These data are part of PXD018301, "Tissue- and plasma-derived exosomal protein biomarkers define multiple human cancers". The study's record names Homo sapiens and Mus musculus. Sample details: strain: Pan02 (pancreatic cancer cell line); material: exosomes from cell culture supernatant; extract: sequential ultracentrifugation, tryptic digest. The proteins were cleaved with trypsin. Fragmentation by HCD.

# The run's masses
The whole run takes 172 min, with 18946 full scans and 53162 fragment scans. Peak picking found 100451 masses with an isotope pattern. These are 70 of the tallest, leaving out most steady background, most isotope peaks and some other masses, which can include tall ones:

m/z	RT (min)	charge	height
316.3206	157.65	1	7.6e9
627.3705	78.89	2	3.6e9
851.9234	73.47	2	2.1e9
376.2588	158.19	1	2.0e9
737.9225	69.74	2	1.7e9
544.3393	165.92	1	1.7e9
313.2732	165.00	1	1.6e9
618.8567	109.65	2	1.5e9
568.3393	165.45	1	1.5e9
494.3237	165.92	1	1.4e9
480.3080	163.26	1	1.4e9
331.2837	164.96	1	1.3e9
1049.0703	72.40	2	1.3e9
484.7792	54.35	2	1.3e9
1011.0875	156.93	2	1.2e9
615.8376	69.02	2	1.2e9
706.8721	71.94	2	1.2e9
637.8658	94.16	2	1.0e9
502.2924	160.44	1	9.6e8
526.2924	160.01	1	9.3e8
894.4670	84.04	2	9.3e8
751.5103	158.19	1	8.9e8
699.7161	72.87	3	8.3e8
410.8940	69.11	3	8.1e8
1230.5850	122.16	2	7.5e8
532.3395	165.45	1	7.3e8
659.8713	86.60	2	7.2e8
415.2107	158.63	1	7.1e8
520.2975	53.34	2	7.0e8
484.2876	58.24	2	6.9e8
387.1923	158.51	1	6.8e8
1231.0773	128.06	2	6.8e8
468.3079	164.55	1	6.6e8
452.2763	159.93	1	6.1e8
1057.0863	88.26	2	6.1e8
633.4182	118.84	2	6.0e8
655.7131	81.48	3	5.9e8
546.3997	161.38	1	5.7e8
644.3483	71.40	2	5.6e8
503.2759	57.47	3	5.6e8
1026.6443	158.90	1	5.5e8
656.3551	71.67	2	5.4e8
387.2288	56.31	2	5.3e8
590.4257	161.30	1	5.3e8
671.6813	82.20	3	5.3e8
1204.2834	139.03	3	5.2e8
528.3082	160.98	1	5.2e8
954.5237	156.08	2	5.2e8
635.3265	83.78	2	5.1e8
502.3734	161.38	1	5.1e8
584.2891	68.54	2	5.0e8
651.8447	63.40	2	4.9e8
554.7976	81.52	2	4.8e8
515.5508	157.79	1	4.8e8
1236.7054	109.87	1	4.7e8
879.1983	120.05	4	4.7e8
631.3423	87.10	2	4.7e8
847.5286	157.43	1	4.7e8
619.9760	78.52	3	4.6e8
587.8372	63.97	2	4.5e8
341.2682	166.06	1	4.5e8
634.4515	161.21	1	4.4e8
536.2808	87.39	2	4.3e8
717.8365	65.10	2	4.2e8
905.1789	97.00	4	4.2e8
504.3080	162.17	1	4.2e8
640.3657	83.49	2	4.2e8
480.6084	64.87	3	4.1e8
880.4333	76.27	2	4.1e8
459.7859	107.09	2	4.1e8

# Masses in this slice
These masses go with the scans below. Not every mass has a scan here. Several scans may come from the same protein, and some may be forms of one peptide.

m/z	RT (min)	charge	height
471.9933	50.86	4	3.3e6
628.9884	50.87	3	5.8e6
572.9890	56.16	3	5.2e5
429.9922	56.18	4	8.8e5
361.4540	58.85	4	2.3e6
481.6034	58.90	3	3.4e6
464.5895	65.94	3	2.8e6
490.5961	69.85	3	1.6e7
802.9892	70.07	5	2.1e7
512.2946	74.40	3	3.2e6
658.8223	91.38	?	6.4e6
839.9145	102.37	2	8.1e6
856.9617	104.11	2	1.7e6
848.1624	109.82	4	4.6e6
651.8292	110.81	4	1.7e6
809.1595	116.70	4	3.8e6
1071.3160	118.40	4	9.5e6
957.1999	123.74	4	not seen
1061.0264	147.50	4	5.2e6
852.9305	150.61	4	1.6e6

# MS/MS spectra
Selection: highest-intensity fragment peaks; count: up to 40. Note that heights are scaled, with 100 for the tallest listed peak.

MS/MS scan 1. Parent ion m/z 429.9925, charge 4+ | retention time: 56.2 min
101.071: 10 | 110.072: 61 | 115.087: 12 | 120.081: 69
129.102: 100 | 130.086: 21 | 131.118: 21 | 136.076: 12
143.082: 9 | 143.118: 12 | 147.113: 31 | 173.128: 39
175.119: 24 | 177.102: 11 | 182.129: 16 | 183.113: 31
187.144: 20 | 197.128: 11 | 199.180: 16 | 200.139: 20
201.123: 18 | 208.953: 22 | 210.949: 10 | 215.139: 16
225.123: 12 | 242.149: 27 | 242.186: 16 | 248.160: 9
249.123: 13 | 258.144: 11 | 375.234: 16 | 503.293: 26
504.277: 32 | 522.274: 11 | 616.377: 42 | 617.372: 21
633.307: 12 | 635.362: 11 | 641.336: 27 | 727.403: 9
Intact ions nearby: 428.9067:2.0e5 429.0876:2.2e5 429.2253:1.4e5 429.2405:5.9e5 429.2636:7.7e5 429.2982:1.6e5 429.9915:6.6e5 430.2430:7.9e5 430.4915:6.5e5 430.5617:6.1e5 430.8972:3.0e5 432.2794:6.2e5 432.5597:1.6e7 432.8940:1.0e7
Peptide matches: {"ILRHDIGATVHELSR": 0.90}
Peak assignments: 110.072 (immonium H), 504.277 (y4), 641.336 (y5), 242.149 (internal IGA), 175.119 (y1), 375.234 (y3), 199.180 (a2), 635.362 (b5), 522.274 (internal LRHD)

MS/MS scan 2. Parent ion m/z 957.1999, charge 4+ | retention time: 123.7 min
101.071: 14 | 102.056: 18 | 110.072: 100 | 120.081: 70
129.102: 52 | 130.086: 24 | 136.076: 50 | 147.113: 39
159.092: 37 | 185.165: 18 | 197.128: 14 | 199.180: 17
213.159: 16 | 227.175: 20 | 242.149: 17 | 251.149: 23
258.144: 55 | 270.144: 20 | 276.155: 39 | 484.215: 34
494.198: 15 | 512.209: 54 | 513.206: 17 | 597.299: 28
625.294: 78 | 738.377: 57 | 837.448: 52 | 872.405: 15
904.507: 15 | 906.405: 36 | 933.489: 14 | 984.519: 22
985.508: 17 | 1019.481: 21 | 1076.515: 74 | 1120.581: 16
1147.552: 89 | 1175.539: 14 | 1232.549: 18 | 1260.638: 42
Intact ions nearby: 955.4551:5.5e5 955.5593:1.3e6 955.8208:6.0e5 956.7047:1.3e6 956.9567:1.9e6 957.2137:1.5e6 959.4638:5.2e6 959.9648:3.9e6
Peptide matches: {"ADSTHLLVFSTESAFHYEADGAN(+0.98)VLAGIMNRNDEK via the M+2 peak": 0.45, "ADSTHLLVFSTESAFHYEADGANVLAGIMNRNDEK via the M+3 peak": 0.40}
Peak assignments for the leading candidate: 110.072 (immonium H), 1147.552 (y10), 625.294 (b6), 1076.515 (y9), 120.081 (immonium F), 738.377 (b7), 258.144 (y2-H2O), 512.209 (b5), 129.102 (y1-H2O), 837.448 (b8), 136.076 (immonium Y), 1260.638 (y11), 147.113 (y1), 276.155 (y2), 906.405 (y7), 484.215 (a5), 597.299 (a6), 130.086 (y1-NH3), 251.149 (internal HL), 984.519 (b9), 227.175 (internal LL), 102.056 (immonium E), 185.165 (internal LV-CO), 199.180 (internal LL-CO), 242.149 (internal LAG), 213.159 (internal LV), 494.198 (b5-H2O), 1175.539 (b22++)

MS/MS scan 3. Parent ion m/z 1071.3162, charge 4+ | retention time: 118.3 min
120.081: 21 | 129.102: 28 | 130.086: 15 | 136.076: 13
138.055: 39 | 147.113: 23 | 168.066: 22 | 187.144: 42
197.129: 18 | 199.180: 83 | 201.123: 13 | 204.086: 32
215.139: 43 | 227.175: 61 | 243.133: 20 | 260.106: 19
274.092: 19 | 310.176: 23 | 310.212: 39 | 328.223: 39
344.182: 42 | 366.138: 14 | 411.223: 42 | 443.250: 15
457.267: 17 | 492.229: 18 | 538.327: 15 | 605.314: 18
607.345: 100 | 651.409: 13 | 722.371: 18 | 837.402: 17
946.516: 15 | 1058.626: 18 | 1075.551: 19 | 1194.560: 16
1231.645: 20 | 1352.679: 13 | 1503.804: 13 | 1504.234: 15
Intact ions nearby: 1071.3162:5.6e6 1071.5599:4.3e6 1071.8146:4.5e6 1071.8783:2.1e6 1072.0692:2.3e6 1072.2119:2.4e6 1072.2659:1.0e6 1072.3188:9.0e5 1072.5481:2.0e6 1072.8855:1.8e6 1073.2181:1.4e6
Peptide matches: {"LLTLEVPGVAESRPSVLRGDHLFALLSSETQQDDPVTYK via the M+1 peak": 0.60}
Peak assignments: 607.345 (y5), 199.180 (a2), 227.175 (b2), 215.139 (internal LT), 411.223 (y3), 344.182 (internal TLE), 187.144 (internal LT-CO), 310.212 (b3-H2O), 328.223 (b3), 129.102 (y1-H2O), 147.113 (y1), 310.176 (y2), 120.081 (immonium F), 243.133 (internal LE), 722.371 (y6), 197.129 (internal VP), 457.267 (internal LTLE), 837.402 (y7), 1194.560 (y10), 443.250 (internal TLEV), 130.086 (y1-NH3), 201.123 (internal LS), 136.076 (immonium Y), 651.409 (b6-H2O)

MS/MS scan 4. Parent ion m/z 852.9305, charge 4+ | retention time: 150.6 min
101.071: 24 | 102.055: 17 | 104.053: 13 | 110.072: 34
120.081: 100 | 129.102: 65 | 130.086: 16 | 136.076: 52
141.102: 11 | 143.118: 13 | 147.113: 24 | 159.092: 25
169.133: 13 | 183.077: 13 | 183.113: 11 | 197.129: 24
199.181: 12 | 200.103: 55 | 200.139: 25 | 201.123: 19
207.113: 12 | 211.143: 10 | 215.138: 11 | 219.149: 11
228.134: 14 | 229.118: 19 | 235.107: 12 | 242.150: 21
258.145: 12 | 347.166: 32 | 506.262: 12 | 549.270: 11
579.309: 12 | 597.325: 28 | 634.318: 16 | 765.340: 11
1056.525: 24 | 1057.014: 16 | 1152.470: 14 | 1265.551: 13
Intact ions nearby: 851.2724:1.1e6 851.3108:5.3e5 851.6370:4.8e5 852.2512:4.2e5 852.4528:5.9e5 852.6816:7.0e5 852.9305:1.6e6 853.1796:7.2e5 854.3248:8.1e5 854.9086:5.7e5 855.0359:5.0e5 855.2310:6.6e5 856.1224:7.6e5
Peptide matches: {"FSSALQPGTLLDLLQIEGMKIEEESEAMAEK via the M+1 peak": 0.90}
Peak assignments: 120.081 (immonium F), 129.102 (y1-H2O), 597.325 (internal PGTLLD), 147.113 (y1), 101.071 (immonium Q), 102.055 (immonium E), 130.086 (y1-NH3), 634.318 (b6), 1152.470 (y10), 1265.551 (y11), 104.053 (immonium M), 258.145 (y2-H2O), 506.262 (b5), 235.107 (b2), 207.113 (a2), 549.270 (y5), 765.340 (y7)

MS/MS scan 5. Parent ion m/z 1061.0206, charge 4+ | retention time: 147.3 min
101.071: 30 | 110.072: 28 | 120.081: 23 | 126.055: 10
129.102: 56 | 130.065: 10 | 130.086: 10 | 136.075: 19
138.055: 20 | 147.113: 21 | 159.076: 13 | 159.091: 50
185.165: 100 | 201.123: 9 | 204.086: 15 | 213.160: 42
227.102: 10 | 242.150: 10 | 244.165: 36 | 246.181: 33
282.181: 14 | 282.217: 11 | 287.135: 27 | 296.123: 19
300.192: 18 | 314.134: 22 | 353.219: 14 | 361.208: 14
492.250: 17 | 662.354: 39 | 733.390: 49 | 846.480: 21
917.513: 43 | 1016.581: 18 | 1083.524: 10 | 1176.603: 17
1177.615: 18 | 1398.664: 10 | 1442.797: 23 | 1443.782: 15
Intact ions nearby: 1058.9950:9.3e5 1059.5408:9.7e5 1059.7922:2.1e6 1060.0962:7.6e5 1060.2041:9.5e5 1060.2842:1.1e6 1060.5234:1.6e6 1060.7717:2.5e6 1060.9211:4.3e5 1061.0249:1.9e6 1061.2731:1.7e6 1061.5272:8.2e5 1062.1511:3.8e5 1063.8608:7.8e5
Peptide matches: {"LVSAQFPIDHFTHIFIDEAGHC(+57.02)MEPESLVAIAGLMDVK via the M+3 peak": 0.60, "LVSAQ(+0.98)FPIDHFTHIFIDEAGHC(+57.02)MEPESLVAIAGLMDVK via the M+2 peak": 0.30}
Peak assignments for the leading candidate: 185.165 (a2), 129.102 (y1-H2O), 733.390 (y7), 917.513 (y9), 213.160 (b2), 662.354 (y6), 246.181 (y2), 101.071 (immonium Q), 110.072 (immonium H), 287.135 (internal SAQ), 120.081 (immonium F), 1442.797 (y14), 314.134 (internal PES), 147.113 (y1), 846.480 (y8), 296.123 (internal PES-H2O), 300.192 (b3), 1016.581 (y10), 492.250 (y4), 282.181 (b3-H2O), 353.219 (b4-H2O), 361.208 (y3), 159.076 (internal SA), 242.150 (internal IAG), 227.102 (internal EP), 130.086 (y1-NH3), 201.123 (internal SL)

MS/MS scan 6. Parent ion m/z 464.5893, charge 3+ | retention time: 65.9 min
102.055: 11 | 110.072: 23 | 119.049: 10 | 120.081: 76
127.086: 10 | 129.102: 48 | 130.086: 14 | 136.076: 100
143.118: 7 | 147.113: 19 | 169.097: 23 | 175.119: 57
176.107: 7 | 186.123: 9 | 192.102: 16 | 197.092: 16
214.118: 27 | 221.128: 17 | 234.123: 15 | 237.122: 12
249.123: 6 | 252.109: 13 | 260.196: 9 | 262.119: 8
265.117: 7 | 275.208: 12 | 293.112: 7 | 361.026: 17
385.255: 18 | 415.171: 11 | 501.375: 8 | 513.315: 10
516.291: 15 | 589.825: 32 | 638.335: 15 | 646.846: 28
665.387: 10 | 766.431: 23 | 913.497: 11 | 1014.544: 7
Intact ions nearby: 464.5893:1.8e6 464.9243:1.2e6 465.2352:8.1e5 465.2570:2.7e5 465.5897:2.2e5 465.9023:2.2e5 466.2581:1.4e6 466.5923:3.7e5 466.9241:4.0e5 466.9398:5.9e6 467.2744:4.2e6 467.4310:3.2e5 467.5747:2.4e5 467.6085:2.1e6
Peptide matches: {"VNFTFNRQPLR": 0.99}
Peak assignments: 120.081 (immonium F), 175.119 (y1), 589.825 (y9++), 646.846 (y10++), 214.118 (b2), 766.431 (y6-NH3), 385.255 (y3), 221.128 (internal FT-CO), 197.092 (b2-NH3), 234.123 (internal NF-CO), 638.335 (y10-NH3++), 516.291 (y8++), 913.497 (y7-NH3), 513.315 (y4), 186.123 (a2), 262.119 (internal NF), 1014.544 (y8-NH3), 249.123 (internal FT)

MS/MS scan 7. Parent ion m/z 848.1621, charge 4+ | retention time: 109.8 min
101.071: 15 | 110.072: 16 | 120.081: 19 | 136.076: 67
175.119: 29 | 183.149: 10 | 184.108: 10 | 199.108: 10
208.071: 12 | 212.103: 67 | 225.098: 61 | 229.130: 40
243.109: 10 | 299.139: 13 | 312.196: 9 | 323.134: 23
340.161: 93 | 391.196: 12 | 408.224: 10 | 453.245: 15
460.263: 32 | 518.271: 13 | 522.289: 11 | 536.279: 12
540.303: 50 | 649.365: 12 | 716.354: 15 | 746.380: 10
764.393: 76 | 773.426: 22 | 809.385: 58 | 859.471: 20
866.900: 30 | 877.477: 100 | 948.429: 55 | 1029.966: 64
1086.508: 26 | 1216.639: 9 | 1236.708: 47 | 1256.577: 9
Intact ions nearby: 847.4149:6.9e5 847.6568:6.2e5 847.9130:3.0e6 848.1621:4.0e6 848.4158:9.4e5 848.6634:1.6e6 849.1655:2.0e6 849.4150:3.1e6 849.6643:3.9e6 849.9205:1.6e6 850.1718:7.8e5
Peptide matches: {"SHPTILDIPNQLYYDGELQAC(+57.02)ADVVDRER via the M+2 peak": 0.90}
Peak assignments: 877.477 (b8), 340.161 (internal PNQ), 764.393 (b7), 136.076 (immonium Y), 212.103 (b4++), 1029.966 (y17++), 225.098 (b2), 809.385 (y14++), 948.429 (y16++), 540.303 (internal PTILD), 460.263 (y3), 866.900 (y15++), 175.119 (y1), 1086.508 (y18++), 773.426 (y6), 859.471 (b8-H2O), 110.072 (immonium H), 716.354 (y12++), 453.245 (internal IPNQ), 101.071 (immonium Q), 518.271 (b5-H2O), 536.279 (b5), 649.365 (b6), 746.380 (b7-H2O), 243.109 (internal NQ), 199.108 (internal PT), 1216.639 (b11)

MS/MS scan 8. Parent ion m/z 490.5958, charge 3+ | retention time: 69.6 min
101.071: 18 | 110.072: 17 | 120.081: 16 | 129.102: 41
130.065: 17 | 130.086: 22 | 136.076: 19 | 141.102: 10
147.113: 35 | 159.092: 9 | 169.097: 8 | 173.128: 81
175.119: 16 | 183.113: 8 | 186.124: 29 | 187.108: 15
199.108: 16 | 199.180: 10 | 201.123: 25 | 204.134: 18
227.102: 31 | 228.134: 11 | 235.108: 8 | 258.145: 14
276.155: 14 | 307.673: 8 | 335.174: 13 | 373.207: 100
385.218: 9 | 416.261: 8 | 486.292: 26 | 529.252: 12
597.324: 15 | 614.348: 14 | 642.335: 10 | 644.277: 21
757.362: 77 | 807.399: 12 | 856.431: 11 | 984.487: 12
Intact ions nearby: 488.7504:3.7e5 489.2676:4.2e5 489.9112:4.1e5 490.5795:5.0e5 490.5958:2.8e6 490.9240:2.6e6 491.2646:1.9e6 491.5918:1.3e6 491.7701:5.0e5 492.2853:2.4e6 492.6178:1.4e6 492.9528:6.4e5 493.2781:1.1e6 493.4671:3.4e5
Peptide matches: {"LDRWADVQLPEK": 0.99}
Peak assignments: 373.207 (y3), 757.362 (b6), 129.102 (y1-H2O), 147.113 (y1), 227.102 (internal PE), 486.292 (y4), 201.123 (a2), 130.086 (y1-NH3), 101.071 (immonium Q), 199.108 (internal PE-CO), 597.324 (y5-NH3), 187.108 (y3++), 614.348 (y5), 258.145 (y2-H2O), 276.155 (y2), 984.487 (b8), 529.252 (internal DRWA), 856.431 (b7), 228.134 (internal VQ), 642.335 (b5), 159.092 (immonium W), 385.218 (b3)

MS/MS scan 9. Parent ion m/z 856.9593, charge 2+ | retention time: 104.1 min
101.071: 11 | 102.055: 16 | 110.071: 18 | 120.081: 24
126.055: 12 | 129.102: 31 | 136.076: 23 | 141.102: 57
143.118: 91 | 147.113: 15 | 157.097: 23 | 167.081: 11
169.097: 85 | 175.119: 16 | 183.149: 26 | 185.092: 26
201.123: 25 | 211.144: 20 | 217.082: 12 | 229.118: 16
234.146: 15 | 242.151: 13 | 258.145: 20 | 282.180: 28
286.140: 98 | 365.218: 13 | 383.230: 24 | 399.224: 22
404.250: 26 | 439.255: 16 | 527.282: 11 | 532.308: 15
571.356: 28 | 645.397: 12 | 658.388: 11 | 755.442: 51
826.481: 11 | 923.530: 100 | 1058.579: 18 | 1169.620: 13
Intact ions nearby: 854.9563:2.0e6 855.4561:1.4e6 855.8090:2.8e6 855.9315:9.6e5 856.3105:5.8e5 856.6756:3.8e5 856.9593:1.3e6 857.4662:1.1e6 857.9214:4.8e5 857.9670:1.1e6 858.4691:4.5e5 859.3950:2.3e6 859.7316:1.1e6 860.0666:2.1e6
Peptide matches: {"(+57.02)-LDLQQGQDLLQGLSK": 0.60, "LD(+57.02)LQQGQDLLQGLSK": 0.10}
Peak assignments for the leading candidate: 286.140 (b2), 143.118 (a1), 129.102 (y1-H2O), 404.250 (y4), 399.224 (b3), 258.145 (a2), 1058.579 (y10), 147.113 (y1), 234.146 (y2), 532.308 (y5), 1169.620 (y11-NH3), 645.397 (y6), 101.071 (immonium Q), 527.282 (b4)

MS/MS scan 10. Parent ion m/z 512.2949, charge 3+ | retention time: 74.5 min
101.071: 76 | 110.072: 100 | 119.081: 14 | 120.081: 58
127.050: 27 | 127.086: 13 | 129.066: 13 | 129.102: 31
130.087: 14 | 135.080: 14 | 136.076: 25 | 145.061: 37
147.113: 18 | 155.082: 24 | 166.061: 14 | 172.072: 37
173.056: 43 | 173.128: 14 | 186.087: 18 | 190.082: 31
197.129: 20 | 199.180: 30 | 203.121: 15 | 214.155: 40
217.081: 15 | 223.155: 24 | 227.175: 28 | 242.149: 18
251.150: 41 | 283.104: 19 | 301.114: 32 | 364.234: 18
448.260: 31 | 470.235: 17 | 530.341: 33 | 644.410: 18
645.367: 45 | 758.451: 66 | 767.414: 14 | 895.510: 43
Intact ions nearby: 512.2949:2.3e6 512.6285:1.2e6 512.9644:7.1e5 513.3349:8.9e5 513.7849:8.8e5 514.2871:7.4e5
Peptide matches: {"DGQLLIHLDLNRK": 0.99}
Peak assignments: 110.072 (immonium H), 101.071 (immonium Q), 758.451 (y6), 645.367 (y5), 173.056 (b2), 895.510 (y7), 251.150 (internal IH), 214.155 (internal QL-CO), 145.061 (a2), 530.341 (y4), 301.114 (b3), 448.260 (y7++), 129.102 (y1-H2O), 199.180 (internal LL-CO), 227.175 (internal LL), 223.155 (internal IH-CO), 283.104 (b3-H2O), 364.234 (internal LIH), 147.113 (y1), 186.087 (internal GQ), 242.149 (internal QL), 130.087 (y1-NH3)

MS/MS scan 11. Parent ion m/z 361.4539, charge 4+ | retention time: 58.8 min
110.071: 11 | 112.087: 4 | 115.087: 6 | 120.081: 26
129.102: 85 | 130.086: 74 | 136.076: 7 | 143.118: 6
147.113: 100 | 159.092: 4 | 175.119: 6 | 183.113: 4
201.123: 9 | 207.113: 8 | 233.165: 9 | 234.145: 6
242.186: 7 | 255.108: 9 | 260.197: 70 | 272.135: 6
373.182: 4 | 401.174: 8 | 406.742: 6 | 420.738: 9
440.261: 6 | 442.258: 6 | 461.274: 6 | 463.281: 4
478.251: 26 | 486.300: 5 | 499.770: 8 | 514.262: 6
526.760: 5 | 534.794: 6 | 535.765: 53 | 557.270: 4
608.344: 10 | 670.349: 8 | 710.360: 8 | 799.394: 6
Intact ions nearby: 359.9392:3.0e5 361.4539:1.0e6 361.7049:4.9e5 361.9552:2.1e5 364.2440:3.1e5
Peptide matches: {"LDRELRGLDDIK": 0.90}
Peak assignments: 147.113 (y1), 129.102 (y1-H2O), 130.086 (y1-NH3), 260.197 (y2), 201.123 (a2), 420.738 (b7++), 242.186 (y2-H2O), 272.135 (internal DR), 534.794 (b9++), 514.262 (b4), 112.087 (immonium R-NH3)

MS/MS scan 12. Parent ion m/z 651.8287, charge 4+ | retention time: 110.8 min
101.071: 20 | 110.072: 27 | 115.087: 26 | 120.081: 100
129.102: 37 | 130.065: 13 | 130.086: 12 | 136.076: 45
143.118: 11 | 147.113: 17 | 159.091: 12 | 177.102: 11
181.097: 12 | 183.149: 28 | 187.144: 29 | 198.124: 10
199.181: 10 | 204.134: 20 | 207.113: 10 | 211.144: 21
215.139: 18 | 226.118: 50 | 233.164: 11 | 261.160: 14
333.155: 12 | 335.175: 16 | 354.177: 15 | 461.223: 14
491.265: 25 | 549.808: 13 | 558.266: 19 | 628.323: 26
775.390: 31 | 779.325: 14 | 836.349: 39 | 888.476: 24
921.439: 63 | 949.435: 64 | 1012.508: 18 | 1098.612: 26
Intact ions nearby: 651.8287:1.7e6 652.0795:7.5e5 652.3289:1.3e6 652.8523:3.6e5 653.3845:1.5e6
Peptide matches: {"FC(+57.02)RWEGLPQQGFPIIFHGVMGK": 0.99}
Peak assignments: 120.081 (immonium F), 949.435 (b7), 921.439 (a7), 226.118 (internal PQ), 836.349 (b6), 129.102 (y1-H2O), 775.390 (y7), 183.149 (internal LP-CO), 110.072 (immonium H), 1098.612 (y10), 628.323 (y6), 491.265 (y5), 888.476 (y8), 211.144 (internal LP), 204.134 (y2), 101.071 (immonium Q), 558.266 (internal PQQGF), 147.113 (y1), 335.175 (y3), 354.177 (internal PQQ), 261.160 (internal IF), 779.325 (b5), 549.808 (y10++), 159.091 (immonium W), 333.155 (internal QGF), 130.086 (y1-NH3), 233.164 (internal IF-CO), 198.124 (internal PQ-CO)

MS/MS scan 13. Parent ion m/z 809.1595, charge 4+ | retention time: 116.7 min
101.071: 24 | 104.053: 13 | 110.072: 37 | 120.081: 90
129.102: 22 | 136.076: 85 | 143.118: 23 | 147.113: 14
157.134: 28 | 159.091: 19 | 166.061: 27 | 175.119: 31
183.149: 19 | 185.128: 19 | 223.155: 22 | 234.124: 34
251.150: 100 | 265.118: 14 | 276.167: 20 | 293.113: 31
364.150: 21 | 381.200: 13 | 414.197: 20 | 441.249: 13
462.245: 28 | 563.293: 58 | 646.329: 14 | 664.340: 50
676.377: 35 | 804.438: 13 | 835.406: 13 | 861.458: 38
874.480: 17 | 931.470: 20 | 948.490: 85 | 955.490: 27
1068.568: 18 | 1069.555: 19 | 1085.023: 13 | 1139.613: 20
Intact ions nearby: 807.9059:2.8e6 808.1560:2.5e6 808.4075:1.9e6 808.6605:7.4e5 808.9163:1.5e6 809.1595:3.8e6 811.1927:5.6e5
Peptide matches: {"N(+0.98)KLQGERISGNLDAPEGGFDAILQTAVC(+57.02)TR via the M+2 peak": 0.25, "NKLQGERISGN(+0.98)LDAPEGGFDAILQTAVC(+57.02)TR via the M+2 peak": 0.15, "NKLQGERISGNLDAPEGGFDAILQTAVC(+57.02)TR via the M+3 peak": 0.15}
Peak assignments for the leading candidate: 120.081 (immonium F), 948.490 (y8), 175.119 (y1), 462.245 (b8-NH3++), 101.071 (immonium Q), 414.197 (internal NLDA), 931.470 (y8-NH3), 276.167 (y2), 835.406 (y7)

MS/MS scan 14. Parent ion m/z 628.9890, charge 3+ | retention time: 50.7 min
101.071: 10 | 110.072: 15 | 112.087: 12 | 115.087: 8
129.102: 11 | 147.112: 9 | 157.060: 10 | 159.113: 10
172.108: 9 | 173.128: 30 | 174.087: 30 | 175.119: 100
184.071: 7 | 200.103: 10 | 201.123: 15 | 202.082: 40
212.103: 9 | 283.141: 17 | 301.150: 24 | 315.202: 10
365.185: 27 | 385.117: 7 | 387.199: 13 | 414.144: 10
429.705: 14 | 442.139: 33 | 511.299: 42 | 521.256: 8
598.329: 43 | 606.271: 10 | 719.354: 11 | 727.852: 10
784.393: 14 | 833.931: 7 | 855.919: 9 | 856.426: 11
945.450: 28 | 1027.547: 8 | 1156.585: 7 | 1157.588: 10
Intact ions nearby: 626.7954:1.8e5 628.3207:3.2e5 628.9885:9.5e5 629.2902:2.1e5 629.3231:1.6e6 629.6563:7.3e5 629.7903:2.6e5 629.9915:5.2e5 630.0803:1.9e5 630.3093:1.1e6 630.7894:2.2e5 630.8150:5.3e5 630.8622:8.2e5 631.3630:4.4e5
Peptide matches: {"NSVLTNRIEEGERPDR": 0.90}
Peak assignments: 175.119 (y1), 202.082 (b2), 174.087 (a2), 365.185 (y6++), 301.150 (b3), 283.141 (b3-H2O), 429.705 (y7++), 784.393 (y13-NH3++), 387.199 (y3), 112.087 (immonium R-NH3), 856.426 (b15++ iso1), 727.852 (y12-NH3++), 1157.588 (b10 iso1), 855.919 (b15++), 1027.547 (b9), 1156.585 (b10), 184.071 (b2-H2O), 833.931 (y14-NH3++)

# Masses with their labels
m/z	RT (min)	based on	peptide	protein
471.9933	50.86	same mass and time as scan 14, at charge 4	NSVLTNRIEEGERPDR	Mov10
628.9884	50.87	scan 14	NSVLTNRIEEGERPDR	Mov10
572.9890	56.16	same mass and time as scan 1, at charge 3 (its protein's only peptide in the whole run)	ILRHDIGATVHELSR	PAH (rests on one peptide)
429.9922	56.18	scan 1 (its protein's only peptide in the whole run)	ILRHDIGATVHELSR	PAH (rests on one peptide)
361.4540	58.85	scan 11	LDRELRGLDDIK	Mov10
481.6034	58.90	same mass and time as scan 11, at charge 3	LDRELRGLDDIK	Mov10
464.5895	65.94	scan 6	VNFTFNRQPLR	Mov10
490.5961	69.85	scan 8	LDRWADVQLPEK	Mov10
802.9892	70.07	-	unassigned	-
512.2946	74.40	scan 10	DGQLLIHLDLNRK	Mov10
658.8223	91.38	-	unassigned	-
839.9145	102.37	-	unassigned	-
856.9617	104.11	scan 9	(+57.02)-LDLQQGQDLLQGLSK (uncertain)	Mov10, if the peptide is right
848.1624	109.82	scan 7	SHPTILDIPNQLYYDGELQAC(+57.02)ADVVDRER via the M+2 peak	Mov10
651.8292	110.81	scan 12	FC(+57.02)RWEGLPQQGFPIIFHGVMGK	Mov10
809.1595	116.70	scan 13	N(+0.98)KLQGERISGNLDAPEGGFDAILQTAVC(+57.02)TR via the M+2 peak (only a guess)	Itgb4, if the peptide is right
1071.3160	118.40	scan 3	LLTLEVPGVAESRPSVLRGDHLFALLSSETQQDDPVTYK via the M+1 peak (uncertain)	Mov10, if the peptide is right
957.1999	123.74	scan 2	ADSTHLLVFSTESAFHYEADGAN(+0.98)VLAGIMNRNDEK via the M+2 peak (uncertain)	Itgb4
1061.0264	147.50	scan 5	LVSAQFPIDHFTHIFIDEAGHC(+57.02)MEPESLVAIAGLMDVK via the M+3 peak (uncertain)	Mov10
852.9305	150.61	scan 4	FSSALQPGTLLDLLQIEGMKIEEESEAMAEK via the M+1 peak	Vps37c

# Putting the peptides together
- Scans 5, 6, 7, 8, 10, 11, 12 and 14: 8 peptides of Putative helicase MOV-10 (Mov10, P23249). These scans cover residues 79-90, 136-148, 265-280, 446-456, 630-667, 735-785 and 848-859 of its 1004 residues. Scans 3 and 9 may belong here too.